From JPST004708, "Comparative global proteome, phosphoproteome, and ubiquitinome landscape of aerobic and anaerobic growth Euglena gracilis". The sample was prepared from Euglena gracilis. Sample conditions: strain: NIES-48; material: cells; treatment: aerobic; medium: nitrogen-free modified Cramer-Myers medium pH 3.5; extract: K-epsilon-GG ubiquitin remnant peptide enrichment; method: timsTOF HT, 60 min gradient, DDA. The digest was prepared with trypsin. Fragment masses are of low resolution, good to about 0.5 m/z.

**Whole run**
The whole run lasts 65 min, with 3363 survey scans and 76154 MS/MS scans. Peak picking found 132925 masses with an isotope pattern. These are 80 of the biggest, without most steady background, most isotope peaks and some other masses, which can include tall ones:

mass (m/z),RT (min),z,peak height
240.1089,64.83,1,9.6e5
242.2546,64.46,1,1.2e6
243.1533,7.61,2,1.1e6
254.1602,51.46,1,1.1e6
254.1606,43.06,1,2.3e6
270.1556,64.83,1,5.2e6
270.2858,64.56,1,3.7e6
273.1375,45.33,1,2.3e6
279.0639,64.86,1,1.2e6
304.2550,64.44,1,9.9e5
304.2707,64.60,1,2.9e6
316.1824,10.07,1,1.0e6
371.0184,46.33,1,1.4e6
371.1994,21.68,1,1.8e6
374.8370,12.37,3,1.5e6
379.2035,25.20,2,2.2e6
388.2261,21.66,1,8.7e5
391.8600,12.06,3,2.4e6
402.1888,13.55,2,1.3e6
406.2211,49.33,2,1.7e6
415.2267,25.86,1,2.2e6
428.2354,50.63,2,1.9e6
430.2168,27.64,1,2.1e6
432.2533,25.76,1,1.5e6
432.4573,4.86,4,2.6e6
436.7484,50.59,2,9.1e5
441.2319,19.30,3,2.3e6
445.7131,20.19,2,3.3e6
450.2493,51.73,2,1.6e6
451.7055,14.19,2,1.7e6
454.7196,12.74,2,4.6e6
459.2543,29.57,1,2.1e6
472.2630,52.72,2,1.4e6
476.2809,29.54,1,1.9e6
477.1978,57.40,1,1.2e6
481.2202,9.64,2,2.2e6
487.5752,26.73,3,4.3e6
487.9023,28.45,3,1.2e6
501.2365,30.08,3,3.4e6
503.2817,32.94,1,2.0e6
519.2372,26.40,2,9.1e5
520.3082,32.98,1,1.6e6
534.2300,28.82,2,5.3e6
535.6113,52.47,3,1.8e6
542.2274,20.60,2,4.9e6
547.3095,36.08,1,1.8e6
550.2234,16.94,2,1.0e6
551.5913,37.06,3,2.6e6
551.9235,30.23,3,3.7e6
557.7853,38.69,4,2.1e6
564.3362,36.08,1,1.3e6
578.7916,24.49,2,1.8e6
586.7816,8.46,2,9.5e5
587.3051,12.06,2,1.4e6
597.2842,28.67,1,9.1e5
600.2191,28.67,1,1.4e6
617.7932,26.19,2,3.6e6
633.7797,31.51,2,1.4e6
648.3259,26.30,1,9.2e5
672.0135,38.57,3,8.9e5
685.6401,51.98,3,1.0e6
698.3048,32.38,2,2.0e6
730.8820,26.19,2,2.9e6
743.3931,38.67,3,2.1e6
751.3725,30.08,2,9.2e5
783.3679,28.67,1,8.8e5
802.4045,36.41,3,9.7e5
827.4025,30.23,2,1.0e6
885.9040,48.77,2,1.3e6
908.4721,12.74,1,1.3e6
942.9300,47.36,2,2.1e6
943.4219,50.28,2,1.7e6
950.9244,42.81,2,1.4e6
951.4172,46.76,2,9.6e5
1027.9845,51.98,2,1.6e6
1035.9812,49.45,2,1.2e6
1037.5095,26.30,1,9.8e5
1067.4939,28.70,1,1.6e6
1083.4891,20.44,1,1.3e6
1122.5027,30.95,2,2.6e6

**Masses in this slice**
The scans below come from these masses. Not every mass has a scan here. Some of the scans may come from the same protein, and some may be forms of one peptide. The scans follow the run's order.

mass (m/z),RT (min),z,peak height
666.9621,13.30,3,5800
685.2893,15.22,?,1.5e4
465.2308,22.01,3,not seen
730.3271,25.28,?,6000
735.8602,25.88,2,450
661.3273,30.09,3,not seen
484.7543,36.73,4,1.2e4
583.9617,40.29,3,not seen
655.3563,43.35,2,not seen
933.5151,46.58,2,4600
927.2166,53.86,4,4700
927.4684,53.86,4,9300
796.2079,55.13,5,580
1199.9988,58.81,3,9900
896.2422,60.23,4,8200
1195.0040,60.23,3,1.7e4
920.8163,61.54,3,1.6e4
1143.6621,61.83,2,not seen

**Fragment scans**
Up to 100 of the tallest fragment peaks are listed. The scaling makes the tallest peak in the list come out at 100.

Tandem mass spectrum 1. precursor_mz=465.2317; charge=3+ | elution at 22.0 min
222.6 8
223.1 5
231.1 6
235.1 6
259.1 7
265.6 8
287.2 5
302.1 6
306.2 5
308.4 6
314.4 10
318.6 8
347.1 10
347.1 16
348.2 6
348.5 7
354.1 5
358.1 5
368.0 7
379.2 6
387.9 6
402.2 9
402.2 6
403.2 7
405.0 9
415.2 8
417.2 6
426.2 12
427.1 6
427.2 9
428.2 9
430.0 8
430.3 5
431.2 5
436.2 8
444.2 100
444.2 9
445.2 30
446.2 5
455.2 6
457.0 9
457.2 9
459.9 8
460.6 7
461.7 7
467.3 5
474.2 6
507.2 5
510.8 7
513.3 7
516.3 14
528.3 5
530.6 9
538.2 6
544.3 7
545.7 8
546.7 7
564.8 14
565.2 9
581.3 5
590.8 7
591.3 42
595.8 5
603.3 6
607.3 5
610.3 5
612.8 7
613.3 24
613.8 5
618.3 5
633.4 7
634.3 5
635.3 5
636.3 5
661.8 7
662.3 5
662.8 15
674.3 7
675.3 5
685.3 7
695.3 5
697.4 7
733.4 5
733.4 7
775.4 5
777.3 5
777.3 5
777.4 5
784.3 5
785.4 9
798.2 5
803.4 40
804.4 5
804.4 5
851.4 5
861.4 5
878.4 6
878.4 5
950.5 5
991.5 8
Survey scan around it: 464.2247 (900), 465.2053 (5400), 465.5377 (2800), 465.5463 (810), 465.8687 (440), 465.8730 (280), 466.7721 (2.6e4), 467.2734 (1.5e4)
Explained peaks: y3 (347.1); y4 (444.2); y5 (591.3); y7 (777.3); y8 (878.4); y9 (991.5); y10²⁺ (564.8); y11²⁺ (613.3); b5 (516.3); b7 (674.3); b8 (803.4); b8²⁺ (402.2); b9 (950.5); y4-H2O (426.2); b8-H2O (785.4); b8 iso1 (804.4)
Proposed peptides:
- APPHLTGEFPGDR 99%
From: Chloroplast light-harvesting complex I protein (Lhca10, A8HPE4, Euglena gracilis)

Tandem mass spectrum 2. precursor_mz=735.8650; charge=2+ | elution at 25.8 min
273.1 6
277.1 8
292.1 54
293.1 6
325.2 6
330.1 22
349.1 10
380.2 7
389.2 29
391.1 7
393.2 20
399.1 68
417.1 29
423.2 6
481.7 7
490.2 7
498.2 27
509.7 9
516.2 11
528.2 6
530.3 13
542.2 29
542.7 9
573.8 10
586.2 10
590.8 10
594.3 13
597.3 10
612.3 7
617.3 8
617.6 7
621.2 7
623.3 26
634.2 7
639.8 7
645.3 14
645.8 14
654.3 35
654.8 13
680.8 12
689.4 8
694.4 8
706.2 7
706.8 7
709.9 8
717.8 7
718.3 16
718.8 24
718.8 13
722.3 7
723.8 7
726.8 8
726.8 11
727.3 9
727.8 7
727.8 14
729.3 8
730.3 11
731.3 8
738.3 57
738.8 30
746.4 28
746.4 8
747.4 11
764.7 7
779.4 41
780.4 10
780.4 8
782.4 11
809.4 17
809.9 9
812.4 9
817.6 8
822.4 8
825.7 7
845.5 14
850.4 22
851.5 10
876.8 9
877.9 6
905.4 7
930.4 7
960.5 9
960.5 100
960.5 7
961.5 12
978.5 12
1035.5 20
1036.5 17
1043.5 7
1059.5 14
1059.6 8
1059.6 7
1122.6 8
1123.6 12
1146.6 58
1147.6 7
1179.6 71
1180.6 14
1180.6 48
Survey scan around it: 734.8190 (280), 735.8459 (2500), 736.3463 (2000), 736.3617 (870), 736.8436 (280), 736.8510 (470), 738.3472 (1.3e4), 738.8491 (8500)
Explained peaks: y3 (393.2); y6 (722.3); y7 (779.4); y8 (850.4); y9 (978.5); y10 (1035.5); y11 (1122.6); y12 (1179.6); y13²⁺ (654.3); b2 (292.1); b3 (349.1); b6 (621.2); y9-H2O (960.5); prec-H2O²⁺ (726.8); y7 iso1 (780.4); y8 iso1 (851.5); y12 iso1 (1180.6)
Proposed peptides:
- YQGSGQAGESLFVK 99%
From: Fructose-bisphosphate aldolase (alp, Q42728, Euglena gracilis)

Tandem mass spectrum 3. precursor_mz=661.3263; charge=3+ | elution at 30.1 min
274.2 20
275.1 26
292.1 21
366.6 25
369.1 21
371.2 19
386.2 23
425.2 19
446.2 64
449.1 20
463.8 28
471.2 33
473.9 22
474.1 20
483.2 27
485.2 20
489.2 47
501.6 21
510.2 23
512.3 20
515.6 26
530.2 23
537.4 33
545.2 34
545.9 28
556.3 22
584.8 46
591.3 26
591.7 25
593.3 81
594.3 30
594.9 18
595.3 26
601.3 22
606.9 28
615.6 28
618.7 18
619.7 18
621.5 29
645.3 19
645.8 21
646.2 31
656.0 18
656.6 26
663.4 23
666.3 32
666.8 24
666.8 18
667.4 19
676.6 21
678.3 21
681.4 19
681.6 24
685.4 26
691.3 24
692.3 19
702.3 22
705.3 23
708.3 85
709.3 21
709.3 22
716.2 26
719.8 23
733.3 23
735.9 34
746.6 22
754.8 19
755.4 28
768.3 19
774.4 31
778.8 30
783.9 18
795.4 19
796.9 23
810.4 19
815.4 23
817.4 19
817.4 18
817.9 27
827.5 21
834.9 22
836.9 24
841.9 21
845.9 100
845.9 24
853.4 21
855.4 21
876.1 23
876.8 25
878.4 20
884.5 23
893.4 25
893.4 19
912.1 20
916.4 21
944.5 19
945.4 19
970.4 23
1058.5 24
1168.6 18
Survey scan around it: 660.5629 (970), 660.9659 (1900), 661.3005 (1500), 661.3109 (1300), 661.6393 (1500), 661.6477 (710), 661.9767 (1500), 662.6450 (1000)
Explained peaks: y4 (530.2); y11²⁺ (646.2); y12²⁺ (681.6); y14²⁺ (774.4); y15²⁺ (817.4); y15³⁺ (545.2); y16²⁺ (845.9); b2 (292.1); b9 (878.4); b10²⁺ (483.2); b15²⁺ (755.4); b2-H2O (274.2); b16²⁺ or y16-H2O²⁺ (836.9)
Proposed peptides:
- YQGSGQAGESLFVKGYKY 75%
- anything else 25%
From: Fructose-bisphosphate aldolase (alp, Q42728, Euglena gracilis), if the peptide is right

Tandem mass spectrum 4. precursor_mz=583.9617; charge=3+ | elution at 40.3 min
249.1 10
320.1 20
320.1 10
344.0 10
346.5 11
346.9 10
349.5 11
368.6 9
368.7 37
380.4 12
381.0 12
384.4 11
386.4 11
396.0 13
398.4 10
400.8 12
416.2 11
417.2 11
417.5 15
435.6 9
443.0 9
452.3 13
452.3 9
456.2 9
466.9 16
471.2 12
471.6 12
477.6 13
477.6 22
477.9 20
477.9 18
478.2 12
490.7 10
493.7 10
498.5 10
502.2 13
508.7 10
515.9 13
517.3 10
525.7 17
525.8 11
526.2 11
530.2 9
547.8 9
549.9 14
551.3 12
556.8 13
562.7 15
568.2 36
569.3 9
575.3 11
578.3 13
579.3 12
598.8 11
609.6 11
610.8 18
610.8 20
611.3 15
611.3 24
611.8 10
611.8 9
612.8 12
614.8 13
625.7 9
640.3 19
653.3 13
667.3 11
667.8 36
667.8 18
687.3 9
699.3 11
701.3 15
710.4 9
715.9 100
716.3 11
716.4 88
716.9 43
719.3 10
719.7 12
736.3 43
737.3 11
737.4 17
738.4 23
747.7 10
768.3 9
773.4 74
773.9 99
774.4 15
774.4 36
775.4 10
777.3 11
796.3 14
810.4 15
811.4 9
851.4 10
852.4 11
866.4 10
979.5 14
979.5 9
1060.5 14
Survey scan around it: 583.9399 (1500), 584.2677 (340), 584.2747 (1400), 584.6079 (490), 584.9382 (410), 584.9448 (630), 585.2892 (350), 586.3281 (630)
Explained peaks: y4 (568.2); y6 (736.3); y6²⁺ (368.7); y7 (851.4); y8 (979.5); y9²⁺ (525.7); y11²⁺ (610.8); y12²⁺ (667.8); y13²⁺ (715.9); y14²⁺ (773.9); b3 (320.1); b4 (417.2); b5 (530.2); b8²⁺ (386.4); y4-NH3 (551.3); y6-NH3 (719.3); y6 iso1 (737.3)
Proposed peptides:
- GFDPLGLAKDPATYER 99%
From: Chloroplast light-harvesting complex I protein (Lhca10, A8HPE4, Euglena gracilis)

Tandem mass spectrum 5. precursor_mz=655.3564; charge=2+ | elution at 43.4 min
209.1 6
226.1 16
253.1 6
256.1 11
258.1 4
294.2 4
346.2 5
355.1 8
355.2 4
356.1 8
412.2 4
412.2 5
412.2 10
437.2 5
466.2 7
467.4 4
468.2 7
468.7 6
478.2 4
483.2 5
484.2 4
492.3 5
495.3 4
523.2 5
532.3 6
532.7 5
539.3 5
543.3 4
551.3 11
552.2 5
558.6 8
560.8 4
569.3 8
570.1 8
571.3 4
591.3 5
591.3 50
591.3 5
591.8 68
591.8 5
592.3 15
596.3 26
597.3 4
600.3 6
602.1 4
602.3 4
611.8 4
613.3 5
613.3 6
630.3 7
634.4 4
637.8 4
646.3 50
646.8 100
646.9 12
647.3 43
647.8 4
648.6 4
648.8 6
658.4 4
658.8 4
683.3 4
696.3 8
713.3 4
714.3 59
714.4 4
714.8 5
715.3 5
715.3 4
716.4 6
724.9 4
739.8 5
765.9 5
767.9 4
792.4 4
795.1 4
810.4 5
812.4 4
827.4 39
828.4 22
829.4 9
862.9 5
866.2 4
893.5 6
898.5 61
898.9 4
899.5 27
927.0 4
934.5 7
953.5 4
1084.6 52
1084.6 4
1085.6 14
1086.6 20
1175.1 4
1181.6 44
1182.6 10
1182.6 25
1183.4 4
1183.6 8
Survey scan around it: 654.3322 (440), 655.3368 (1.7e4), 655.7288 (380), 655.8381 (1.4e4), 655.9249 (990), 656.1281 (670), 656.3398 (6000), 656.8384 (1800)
Explained peaks: y5 (613.3); y6 (714.3); y7 (827.4); y8 (898.5); y9 (1084.6); y10 (1181.6); y10²⁺ (591.8); b2 (226.1); b3 (412.2); b4 (483.2); b5 (596.3); y6-H2O (696.3); y7-NH3 (810.4); b2-NH3 (209.1); prec-H2O²⁺ (646.3); b5 iso1 (597.3); y7 iso1 (828.4); y10 iso1 (1182.6)
Proposed peptides:
- KPWALTFSFGR 99%
From: Fructose-bisphosphate aldolase (alp, Q42728, Euglena gracilis)

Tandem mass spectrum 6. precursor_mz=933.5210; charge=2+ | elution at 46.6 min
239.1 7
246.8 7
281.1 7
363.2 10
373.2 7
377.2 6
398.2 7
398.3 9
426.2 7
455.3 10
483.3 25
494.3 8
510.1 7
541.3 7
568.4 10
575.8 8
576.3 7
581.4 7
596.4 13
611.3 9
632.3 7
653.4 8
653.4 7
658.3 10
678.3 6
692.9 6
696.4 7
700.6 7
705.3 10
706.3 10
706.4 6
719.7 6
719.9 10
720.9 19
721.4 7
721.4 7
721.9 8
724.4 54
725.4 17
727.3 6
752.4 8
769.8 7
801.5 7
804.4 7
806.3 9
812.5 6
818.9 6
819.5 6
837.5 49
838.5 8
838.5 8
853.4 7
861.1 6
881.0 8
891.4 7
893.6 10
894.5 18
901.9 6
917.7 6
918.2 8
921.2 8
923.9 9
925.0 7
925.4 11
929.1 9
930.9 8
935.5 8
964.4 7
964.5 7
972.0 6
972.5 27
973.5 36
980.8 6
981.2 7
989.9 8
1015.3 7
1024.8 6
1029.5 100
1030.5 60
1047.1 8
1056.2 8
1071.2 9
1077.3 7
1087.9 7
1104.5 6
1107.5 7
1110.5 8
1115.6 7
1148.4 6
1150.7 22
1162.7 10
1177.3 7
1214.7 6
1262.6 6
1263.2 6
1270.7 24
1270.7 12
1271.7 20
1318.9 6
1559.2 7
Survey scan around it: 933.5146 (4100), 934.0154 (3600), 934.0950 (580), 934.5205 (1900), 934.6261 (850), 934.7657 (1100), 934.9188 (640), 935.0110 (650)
Explained peaks: y8 (705.3); y11 (972.5); y12 (1029.5); y15 (1270.7); y17²⁺ (720.9); b5 (426.2); b6 (483.3); b7 (596.4); b8 (653.4); b9 (724.4); b10 (837.5); b11 (894.5); y9-NH3 (801.5); b9-H2O (706.3); b10-H2O (819.5); b12-H2O (973.5); a5 (398.3); a6 (455.3); a7 (568.4); a9 (696.4); b9 iso1 (725.4); b10 iso1 (838.5); y12 iso1 (1030.5)
Proposed peptides:
- AGLAIGLGAIGPGIGQGTASGK 90%
From: ATP synthase subunit c, chloroplastic (atpH, P10603, Euglena gracilis)

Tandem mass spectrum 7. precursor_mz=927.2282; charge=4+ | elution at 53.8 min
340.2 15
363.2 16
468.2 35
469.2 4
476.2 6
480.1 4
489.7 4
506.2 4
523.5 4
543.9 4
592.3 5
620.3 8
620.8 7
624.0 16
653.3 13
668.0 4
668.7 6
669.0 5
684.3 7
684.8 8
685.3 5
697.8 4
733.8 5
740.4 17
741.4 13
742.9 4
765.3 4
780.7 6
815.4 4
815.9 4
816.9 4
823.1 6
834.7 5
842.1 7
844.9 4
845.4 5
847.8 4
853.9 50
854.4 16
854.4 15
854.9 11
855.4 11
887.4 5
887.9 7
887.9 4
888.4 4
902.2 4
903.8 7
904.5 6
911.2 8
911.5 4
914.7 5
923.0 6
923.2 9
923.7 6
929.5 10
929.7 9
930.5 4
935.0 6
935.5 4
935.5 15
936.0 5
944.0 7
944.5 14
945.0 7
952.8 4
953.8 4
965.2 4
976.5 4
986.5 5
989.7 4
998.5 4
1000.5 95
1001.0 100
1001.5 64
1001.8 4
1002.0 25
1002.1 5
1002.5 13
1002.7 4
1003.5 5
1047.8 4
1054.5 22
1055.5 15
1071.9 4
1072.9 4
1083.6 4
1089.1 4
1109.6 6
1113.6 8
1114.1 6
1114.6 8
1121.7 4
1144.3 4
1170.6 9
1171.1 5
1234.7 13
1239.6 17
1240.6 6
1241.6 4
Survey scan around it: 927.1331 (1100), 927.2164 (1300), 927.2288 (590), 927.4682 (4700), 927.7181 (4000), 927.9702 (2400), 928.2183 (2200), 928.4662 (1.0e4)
Explained peaks: y3 (363.2); y4 (476.2); y6 (740.4); y9 (1054.5); y11 (1239.6); y11²⁺ (620.3); y15²⁺ (853.9); b18²⁺ (944.5); b19²⁺ (1001.0); b21²⁺ (1113.6); b22²⁺ (1170.6); b18-NH3²⁺ or b18-H2O²⁺ (935.5); y9 iso1 (1055.5); y11 iso1 (1240.6)
Proposed peptides:
- SSEVFHSRLAM(+15.99)LGVVGSLIPELQGQGAWYTLSEK 90%
From: Chloroplast light-harvesting complex I protein (Lhca10, A8HPE4, Euglena gracilis)

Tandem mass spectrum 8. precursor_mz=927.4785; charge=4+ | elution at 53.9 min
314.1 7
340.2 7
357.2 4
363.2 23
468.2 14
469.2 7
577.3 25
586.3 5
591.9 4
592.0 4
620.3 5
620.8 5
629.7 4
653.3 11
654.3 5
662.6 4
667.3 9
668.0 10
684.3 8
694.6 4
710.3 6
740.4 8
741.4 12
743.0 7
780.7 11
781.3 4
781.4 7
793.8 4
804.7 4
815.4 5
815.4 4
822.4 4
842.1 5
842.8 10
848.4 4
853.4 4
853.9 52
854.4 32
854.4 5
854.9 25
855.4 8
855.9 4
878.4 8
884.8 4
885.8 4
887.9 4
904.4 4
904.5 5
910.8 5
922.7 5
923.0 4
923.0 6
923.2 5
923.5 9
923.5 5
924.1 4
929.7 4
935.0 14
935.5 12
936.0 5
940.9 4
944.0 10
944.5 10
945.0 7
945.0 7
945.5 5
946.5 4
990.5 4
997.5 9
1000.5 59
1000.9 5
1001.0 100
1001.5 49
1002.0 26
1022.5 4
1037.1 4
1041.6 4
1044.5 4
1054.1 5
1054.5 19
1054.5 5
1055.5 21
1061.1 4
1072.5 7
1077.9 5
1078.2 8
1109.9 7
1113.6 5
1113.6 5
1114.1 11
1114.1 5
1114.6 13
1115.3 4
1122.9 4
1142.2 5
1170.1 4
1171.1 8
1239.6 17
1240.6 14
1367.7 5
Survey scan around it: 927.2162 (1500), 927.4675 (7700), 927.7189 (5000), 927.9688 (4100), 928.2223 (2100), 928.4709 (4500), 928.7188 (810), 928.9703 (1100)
Explained peaks: y3 (363.2); y5 (577.3); y6 (740.4); y8 (997.5); y9 (1054.5); y11 (1239.6); y12 (1367.7); y13²⁺ (741.4); y15²⁺ (853.9); b10 (1114.6); b18²⁺ (944.0); b19²⁺ (1001.0); b19³⁺ (667.3); b21²⁺ (1114.1); b22²⁺ (1170.1); b22³⁺ (780.7); b18-H2O²⁺ (935.0); y11 iso1 (1240.6)
Proposed peptides:
- SSEVFHSRLAM(+15.99)LGVVGSLIPELQGQGAWYTLSEK as its M+1 isotope 85%
- anything else 15%
From: Chloroplast light-harvesting complex I protein (Lhca10, A8HPE4, Euglena gracilis)

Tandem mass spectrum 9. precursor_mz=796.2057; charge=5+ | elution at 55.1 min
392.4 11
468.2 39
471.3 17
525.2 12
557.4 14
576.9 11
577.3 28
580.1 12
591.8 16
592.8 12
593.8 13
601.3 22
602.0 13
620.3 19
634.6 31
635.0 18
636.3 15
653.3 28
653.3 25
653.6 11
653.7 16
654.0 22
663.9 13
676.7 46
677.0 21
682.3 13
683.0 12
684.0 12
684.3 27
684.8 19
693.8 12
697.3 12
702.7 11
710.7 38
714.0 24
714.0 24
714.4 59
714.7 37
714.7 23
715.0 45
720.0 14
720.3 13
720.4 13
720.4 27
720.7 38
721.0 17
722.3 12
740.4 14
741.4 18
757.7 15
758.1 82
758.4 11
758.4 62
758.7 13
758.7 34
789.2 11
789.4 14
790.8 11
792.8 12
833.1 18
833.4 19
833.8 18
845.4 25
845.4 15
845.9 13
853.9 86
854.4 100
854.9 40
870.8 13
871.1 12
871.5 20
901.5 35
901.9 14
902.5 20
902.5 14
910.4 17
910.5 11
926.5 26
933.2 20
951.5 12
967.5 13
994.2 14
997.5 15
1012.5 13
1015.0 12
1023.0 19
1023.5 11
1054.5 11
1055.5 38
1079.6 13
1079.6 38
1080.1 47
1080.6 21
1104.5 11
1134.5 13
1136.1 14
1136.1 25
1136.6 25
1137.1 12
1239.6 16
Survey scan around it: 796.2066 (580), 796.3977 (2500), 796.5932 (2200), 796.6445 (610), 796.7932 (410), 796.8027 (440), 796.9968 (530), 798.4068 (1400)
Against scan 7, this peptide measures about 271.11 Da heavier. Recurring here: scan 7's y6, y9, y11 and y15²⁺. Shifted by that mass, divided by the ion's charge: scan 7's b18²⁺ to 1079.6 (b20²⁺ here), b19²⁺ to 1136.1 (b21²⁺ here).
Explained peaks: y5 (577.3); y6 (740.4); y7 (926.5); y8 (997.5); y9 (1054.5); y11 (1239.6); y15²⁺ (853.9); b16²⁺ (901.5); b19²⁺ (1023.0); b20²⁺ (1079.6); b21²⁺ (1136.1); b21³⁺ (758.1)
Proposed peptides:
- MRSSEVFHSRLAMLGVVGSLIPELQGQGAWYTLSEK 90%
From: Chloroplast light-harvesting complex I protein (Lhca10, A8HPE4, Euglena gracilis)

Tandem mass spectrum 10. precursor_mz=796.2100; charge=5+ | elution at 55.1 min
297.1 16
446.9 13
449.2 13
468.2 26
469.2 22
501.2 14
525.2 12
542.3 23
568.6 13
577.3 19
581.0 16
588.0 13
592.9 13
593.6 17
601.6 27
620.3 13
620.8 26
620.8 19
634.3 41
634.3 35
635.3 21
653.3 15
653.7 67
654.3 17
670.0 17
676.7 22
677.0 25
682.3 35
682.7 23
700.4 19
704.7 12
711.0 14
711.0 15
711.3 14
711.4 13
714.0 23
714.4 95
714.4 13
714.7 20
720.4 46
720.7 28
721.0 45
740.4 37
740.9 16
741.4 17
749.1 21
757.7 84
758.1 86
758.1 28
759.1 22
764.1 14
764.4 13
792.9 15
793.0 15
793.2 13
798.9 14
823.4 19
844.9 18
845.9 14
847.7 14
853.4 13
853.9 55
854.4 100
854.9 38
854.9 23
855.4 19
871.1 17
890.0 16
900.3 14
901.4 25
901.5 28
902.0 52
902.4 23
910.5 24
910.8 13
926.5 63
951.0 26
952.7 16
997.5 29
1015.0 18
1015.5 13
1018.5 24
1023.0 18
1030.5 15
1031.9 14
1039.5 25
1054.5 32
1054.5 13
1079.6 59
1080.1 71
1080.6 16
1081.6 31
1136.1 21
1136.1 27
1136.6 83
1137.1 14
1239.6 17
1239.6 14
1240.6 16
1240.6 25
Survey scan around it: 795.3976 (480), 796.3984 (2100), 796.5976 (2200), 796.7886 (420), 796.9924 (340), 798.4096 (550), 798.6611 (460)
Same precursor as scan 9 and at about the same time. Shared peaks include that scan's b21³⁺, y5, y6, y7, y8, y9, y11 and y15²⁺.
Explained peaks: y5 (577.3); y6 (740.4); y7 (926.5); y8 (997.5); y9 (1054.5); y11 (1239.6); y15²⁺ (853.9); b14²⁺ (823.4); b16²⁺ (902.0); b18³⁺ (653.7); b19²⁺ (1023.0); b20²⁺ (1079.6); b20³⁺ (720.4); b21²⁺ (1136.6); b21³⁺ (758.1); prec-H2O⁵⁺ (792.9)
Proposed peptides:
- MRSSEVFHSRLAMLGVVGSLIPELQGQGAWYTLSEK 90%
From: Chloroplast light-harvesting complex I protein (Lhca10, A8HPE4, Euglena gracilis)

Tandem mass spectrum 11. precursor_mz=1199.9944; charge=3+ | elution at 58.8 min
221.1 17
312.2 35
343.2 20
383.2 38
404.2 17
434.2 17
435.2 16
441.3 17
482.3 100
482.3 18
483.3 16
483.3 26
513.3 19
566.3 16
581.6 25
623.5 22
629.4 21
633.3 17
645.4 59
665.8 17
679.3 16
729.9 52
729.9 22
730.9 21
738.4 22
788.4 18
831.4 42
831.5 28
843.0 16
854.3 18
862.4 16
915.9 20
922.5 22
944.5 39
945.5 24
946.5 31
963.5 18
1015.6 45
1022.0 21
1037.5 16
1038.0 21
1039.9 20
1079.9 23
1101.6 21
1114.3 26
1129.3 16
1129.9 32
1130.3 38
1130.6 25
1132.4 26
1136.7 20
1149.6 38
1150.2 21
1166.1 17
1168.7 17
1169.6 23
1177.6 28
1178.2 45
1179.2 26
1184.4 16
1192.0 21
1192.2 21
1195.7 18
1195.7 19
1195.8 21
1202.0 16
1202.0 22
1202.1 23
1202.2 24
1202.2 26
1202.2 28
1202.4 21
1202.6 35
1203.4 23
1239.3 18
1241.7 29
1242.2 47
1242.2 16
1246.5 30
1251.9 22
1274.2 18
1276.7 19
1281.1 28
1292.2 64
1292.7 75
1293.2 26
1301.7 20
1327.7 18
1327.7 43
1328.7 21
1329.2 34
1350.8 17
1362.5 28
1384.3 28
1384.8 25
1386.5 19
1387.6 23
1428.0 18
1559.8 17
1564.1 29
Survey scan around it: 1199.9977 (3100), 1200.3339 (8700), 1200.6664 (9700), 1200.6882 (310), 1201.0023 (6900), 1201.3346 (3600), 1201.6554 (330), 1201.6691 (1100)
Explained peaks: y4 (404.2); y13²⁺ (665.8); y14²⁺ (729.9); y16²⁺ (843.0); y22²⁺ (1149.6); y23²⁺ (1177.6); y24²⁺ (1242.2); y25²⁺ (1292.7); y26²⁺ (1327.7); y27²⁺ (1384.3); b3 (312.2); b4 (383.2); b5 (482.3); b6 (645.4); b8 (831.4); b9 (944.5); b10 (1015.6); b13 (1301.7); b9 iso1 (945.5)
Proposed peptides:
- VLVAVYDALATQGVLLEGTLLKPNM(+15.99)VTPGVDSGIK 75%
- VLVAVYDALATQGVLLEGTLLKPNMVTP(+15.99)GVDSGIK 15%
These differ only in where the modification sits.
From: Fructose-bisphosphate aldolase (alp, Q42728, Euglena gracilis)

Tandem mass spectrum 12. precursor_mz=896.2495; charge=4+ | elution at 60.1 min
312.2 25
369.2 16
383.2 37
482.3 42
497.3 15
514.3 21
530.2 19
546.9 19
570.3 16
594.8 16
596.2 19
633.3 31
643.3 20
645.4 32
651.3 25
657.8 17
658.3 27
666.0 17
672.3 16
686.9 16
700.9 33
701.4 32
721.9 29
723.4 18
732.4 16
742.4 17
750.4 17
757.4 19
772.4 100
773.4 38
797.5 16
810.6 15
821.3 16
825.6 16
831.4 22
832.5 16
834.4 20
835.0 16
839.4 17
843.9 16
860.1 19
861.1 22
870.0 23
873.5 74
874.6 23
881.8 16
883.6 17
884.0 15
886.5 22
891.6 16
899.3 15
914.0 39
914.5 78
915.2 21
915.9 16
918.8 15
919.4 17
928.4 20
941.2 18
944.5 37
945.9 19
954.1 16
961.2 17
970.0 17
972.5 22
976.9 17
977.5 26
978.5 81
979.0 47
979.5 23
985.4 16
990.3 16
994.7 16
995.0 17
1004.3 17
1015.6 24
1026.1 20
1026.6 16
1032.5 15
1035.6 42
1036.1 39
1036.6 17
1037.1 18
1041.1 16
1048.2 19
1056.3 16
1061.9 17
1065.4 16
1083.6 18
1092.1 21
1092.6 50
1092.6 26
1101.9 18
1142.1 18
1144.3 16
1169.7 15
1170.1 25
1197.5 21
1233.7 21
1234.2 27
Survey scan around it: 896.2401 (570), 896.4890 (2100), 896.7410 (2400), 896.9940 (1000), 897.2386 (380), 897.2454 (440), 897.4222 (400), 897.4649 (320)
Explained peaks: y8 (772.4); y9 (873.5); y10 (972.5); y18²⁺ (914.5); y19²⁺ (978.5); y20²⁺ (1035.6); y23²⁺ (1169.7); y24²⁺ (1233.7); b3 (312.2); b4 (383.2); b5 (482.3); b6 (645.4); b8 (831.4); b9 (944.5); b10 (1015.6); b7-H2O (742.4); y7-NH3 or y13²⁺ (658.3); y8 iso1 (773.4); y9 iso1 (874.6)
Proposed peptides:
- VLVAVYDALATQGVLLEGTLLKPNMVTPGVDSGIK 99%
From: Fructose-bisphosphate aldolase (alp, Q42728, Euglena gracilis)

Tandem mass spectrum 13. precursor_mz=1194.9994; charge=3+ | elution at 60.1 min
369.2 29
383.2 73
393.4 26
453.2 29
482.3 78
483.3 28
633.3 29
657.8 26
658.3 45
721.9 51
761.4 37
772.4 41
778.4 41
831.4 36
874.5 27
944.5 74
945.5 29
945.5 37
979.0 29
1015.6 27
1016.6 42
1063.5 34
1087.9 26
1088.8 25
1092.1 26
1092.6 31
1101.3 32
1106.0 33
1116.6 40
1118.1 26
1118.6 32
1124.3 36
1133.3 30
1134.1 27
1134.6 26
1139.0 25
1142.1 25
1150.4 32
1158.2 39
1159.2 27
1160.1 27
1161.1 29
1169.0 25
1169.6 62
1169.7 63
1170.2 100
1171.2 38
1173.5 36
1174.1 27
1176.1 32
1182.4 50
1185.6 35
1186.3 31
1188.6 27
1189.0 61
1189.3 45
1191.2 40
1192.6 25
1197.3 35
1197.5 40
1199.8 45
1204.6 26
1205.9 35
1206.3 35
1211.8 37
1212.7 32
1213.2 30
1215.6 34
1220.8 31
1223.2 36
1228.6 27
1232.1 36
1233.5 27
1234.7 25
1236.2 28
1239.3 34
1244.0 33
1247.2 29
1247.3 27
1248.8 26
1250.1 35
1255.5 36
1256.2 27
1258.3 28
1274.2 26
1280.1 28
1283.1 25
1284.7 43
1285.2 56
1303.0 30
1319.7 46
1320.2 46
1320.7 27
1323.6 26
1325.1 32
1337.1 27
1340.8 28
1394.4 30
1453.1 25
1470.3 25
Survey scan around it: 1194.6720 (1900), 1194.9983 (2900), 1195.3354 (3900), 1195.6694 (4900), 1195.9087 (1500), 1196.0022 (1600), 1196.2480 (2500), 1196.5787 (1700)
Explained peaks: y8 (772.4); y13²⁺ (657.8); y19²⁺ (979.0); y21²⁺ (1092.1); y22³⁺ (761.4); y23²⁺ (1170.2); y24²⁺ (1233.5); y26²⁺ (1320.2); y33³⁺ (1124.3); b4 (383.2); b5 (482.3); b8 (831.4); b9 (944.5); b10 (1015.6); b11 (1116.6); b22²⁺ (1134.6); b23-H2O²⁺ (1174.1); prec-H2O³⁺ (1189.0); b5 iso1 (483.3); b9 iso1 (945.5)
Proposed peptides:
- VLVAVYDALATQGVLLEGTLLKPNMVTPGVDSGIK as its M+1 isotope 75%
- VLVAVYDALATQGVLLEGTLLKPN(+0.98)MVTPGVDSGIK 5%
- anything else 20%
From: Fructose-bisphosphate aldolase (alp, Q42728, Euglena gracilis), if the peptide is right

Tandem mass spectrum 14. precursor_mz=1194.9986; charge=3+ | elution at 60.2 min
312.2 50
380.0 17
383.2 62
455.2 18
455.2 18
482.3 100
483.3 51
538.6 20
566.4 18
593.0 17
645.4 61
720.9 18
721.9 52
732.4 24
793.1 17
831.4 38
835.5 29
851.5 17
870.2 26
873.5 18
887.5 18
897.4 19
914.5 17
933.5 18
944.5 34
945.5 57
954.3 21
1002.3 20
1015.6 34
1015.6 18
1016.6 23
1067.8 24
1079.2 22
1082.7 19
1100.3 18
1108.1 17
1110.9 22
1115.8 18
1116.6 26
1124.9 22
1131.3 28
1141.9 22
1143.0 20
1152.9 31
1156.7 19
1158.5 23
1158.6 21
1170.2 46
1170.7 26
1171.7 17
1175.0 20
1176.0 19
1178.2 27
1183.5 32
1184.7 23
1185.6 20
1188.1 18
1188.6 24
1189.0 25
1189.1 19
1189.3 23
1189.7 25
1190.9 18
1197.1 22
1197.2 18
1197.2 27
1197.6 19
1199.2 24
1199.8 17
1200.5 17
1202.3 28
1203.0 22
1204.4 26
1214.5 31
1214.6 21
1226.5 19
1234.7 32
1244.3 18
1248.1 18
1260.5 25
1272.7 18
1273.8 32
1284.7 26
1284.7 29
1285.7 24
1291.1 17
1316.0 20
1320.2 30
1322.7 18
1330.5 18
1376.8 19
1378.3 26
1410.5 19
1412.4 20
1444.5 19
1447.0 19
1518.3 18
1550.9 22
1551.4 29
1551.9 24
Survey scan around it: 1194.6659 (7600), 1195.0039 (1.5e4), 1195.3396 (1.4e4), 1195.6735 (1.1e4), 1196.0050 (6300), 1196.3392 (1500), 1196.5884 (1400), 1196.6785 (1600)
Explained peaks: y9 (873.5); y16²⁺ (835.5); y18²⁺ (914.5); y22²⁺ (1141.9); y23²⁺ (1170.2); y26²⁺ (1320.2); y27²⁺ (1376.8); y28²⁺ (1412.4); y30²⁺ (1551.4); b3 (312.2); b4 (383.2); b5 (482.3); b6 (645.4); b8 (831.4); b9 (944.5); b10 (1015.6); b11 (1116.6); b23²⁺ (1183.5); a7 (732.4); y25²⁺ or b13-NH3 (1284.7); prec-H2O³⁺ (1189.0)
Proposed peptides:
- VLVAVYDALATQGVLLEGTLLKPN(+0.98)MVTPGVDSGIK 25%
- anything else 75%
From: Fructose-bisphosphate aldolase (alp, Q42728, Euglena gracilis), if the peptide is right

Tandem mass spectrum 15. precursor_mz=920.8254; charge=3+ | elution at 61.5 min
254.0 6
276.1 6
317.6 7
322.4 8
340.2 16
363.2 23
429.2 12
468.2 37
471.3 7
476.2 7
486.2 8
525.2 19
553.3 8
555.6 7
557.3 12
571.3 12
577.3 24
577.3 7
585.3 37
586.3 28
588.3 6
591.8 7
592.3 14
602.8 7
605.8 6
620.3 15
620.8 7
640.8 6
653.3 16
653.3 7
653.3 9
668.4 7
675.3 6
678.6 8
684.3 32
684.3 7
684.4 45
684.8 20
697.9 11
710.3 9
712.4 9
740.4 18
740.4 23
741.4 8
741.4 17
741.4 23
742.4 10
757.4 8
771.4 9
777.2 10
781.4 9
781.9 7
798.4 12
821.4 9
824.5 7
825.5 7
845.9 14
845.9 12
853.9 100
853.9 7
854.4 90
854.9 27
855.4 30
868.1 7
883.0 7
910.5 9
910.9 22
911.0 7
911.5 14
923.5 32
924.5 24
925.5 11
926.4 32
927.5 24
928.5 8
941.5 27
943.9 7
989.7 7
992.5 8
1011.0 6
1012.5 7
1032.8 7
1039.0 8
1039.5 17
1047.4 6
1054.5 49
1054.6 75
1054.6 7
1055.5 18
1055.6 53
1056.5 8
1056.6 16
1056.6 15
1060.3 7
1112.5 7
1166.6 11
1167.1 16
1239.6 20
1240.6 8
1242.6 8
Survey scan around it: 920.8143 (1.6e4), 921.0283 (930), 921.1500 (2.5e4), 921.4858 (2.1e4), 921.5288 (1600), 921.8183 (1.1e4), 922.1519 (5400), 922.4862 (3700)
Relative to scan 9, the neutral mass is about 1216.54 Da lighter. Recurring here: scan 9's y5, y6, y7, y9 and y11.
Explained peaks: y2 (276.1); y3 (363.2); y4 (476.2); y5 (577.3); y6 (740.4); y7 (926.4); y9 (1054.5); y10²⁺ (591.8); y11 (1239.6); y11²⁺ (620.3); y16²⁺ (910.9); y19²⁺ (1039.5); y22²⁺ (1167.1); b4 (429.2); b5 (486.2); b6 (585.3); b7 (684.4); b10 (941.5); b11 (1054.6); b13²⁺ (640.8); b14²⁺ (697.9); b5-H2O (468.2); b10-H2O (923.5); a6 (557.3); y15²⁺ or b17²⁺ (853.9); b10-H2O iso1 (924.5); y7 iso1 (927.5); y11 iso1 (1240.6)
Proposed peptides:
- LAMLGVVGSLIPELQGQGAWYTLSEK 99%
From: Chloroplast light-harvesting complex I protein (Lhca10, A8HPE4, Euglena gracilis)

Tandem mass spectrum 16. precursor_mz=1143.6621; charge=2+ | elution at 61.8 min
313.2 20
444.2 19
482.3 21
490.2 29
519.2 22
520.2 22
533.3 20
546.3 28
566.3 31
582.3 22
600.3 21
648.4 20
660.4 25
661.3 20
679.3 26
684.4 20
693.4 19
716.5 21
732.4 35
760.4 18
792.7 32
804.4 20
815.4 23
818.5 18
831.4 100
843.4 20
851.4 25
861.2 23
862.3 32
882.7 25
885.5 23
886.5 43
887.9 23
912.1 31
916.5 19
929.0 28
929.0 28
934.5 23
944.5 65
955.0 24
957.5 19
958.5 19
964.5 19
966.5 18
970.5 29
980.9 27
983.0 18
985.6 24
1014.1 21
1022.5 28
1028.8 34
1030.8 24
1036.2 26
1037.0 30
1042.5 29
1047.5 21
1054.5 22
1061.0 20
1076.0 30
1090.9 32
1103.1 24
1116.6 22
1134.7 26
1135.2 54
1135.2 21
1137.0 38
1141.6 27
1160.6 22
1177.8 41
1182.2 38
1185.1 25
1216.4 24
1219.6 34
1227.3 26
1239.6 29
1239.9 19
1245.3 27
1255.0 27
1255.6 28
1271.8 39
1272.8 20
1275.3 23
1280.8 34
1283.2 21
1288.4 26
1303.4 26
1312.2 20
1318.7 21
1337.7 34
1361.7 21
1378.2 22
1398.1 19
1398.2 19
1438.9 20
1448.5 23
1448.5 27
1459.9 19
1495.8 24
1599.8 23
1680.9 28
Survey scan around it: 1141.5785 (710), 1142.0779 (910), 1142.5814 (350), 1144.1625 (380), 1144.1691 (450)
Relative to scan 12, this peptide measures about 1295.66 Da lighter. The peaks in common include that scan's b5, b8 and b9.
Explained peaks: y6 (660.4); y8 (886.5); y9 (985.6); y10 (1042.5); y12 (1271.8); b5 (482.3); b7 (760.4); b8 (831.4); b9 (944.5); b11 (1116.6); b15-H2O (1495.8); a7 (732.4); a9 (916.5); prec-H2O²⁺ (1134.7); y12 iso1 (1272.8)
Proposed peptides:
- VLVAVYDALATQGVLLEGTLLK 60%
- anything else 40%
From: Fructose-bisphosphate aldolase (alp, Q42728, Euglena gracilis), if the peptide is right

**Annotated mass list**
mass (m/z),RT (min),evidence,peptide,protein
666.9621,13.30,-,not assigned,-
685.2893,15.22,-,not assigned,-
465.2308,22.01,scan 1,APPHLTGEFPGDR,Lhca10
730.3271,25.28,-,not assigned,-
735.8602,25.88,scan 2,YQGSGQAGESLFVK,alp
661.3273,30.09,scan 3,YQGSGQAGESLFVKGYKY (uncertain),"alp, if the peptide is right"
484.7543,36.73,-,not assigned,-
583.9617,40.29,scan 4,GFDPLGLAKDPATYER,Lhca10
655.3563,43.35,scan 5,KPWALTFSFGR,alp
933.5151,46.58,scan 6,AGLAIGLGAIGPGIGQGTASGK,atpH
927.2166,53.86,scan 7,SSEVFHSRLAM(+15.99)LGVVGSLIPELQGQGAWYTLSEK,Lhca10
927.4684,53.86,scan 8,SSEVFHSRLAM(+15.99)LGVVGSLIPELQGQGAWYTLSEK as its M+1 isotope,Lhca10
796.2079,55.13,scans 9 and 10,MRSSEVFHSRLAMLGVVGSLIPELQGQGAWYTLSEK,Lhca10
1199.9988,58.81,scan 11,VLVAVYDALATQGVLLEGTLLKPNM(+15.99)VTPGVDSGIK (site uncertain),alp
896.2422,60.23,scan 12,VLVAVYDALATQGVLLEGTLLKPNMVTPGVDSGIK,alp
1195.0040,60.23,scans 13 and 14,VLVAVYDALATQGVLLEGTLLKPNMVTPGVDSGIK as its M+1 isotope (uncertain),"alp, if the peptide is right"
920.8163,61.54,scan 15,LAMLGVVGSLIPELQGQGAWYTLSEK,Lhca10
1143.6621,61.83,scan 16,VLVAVYDALATQGVLLEGTLLK (uncertain),"alp, if the peptide is right"

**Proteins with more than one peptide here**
- Scans 1, 4, 7, 8, 9, 10 and 15: 5 peptides of Chloroplast light-harvesting complex I protein (Lhca10, A8HPE4, Euglena gracilis). These scans cover residues 92-143 and 262-274 of its 786 residues.
- Scans 2, 5, 11 and 12: 3 peptides of Fructose-bisphosphate aldolase (alp, Q42728, Euglena gracilis). These scans cover residues 347-381, 432-442 and 477-490 of its 494 residues. Scans 3, 13, 14 and 16 may belong here too.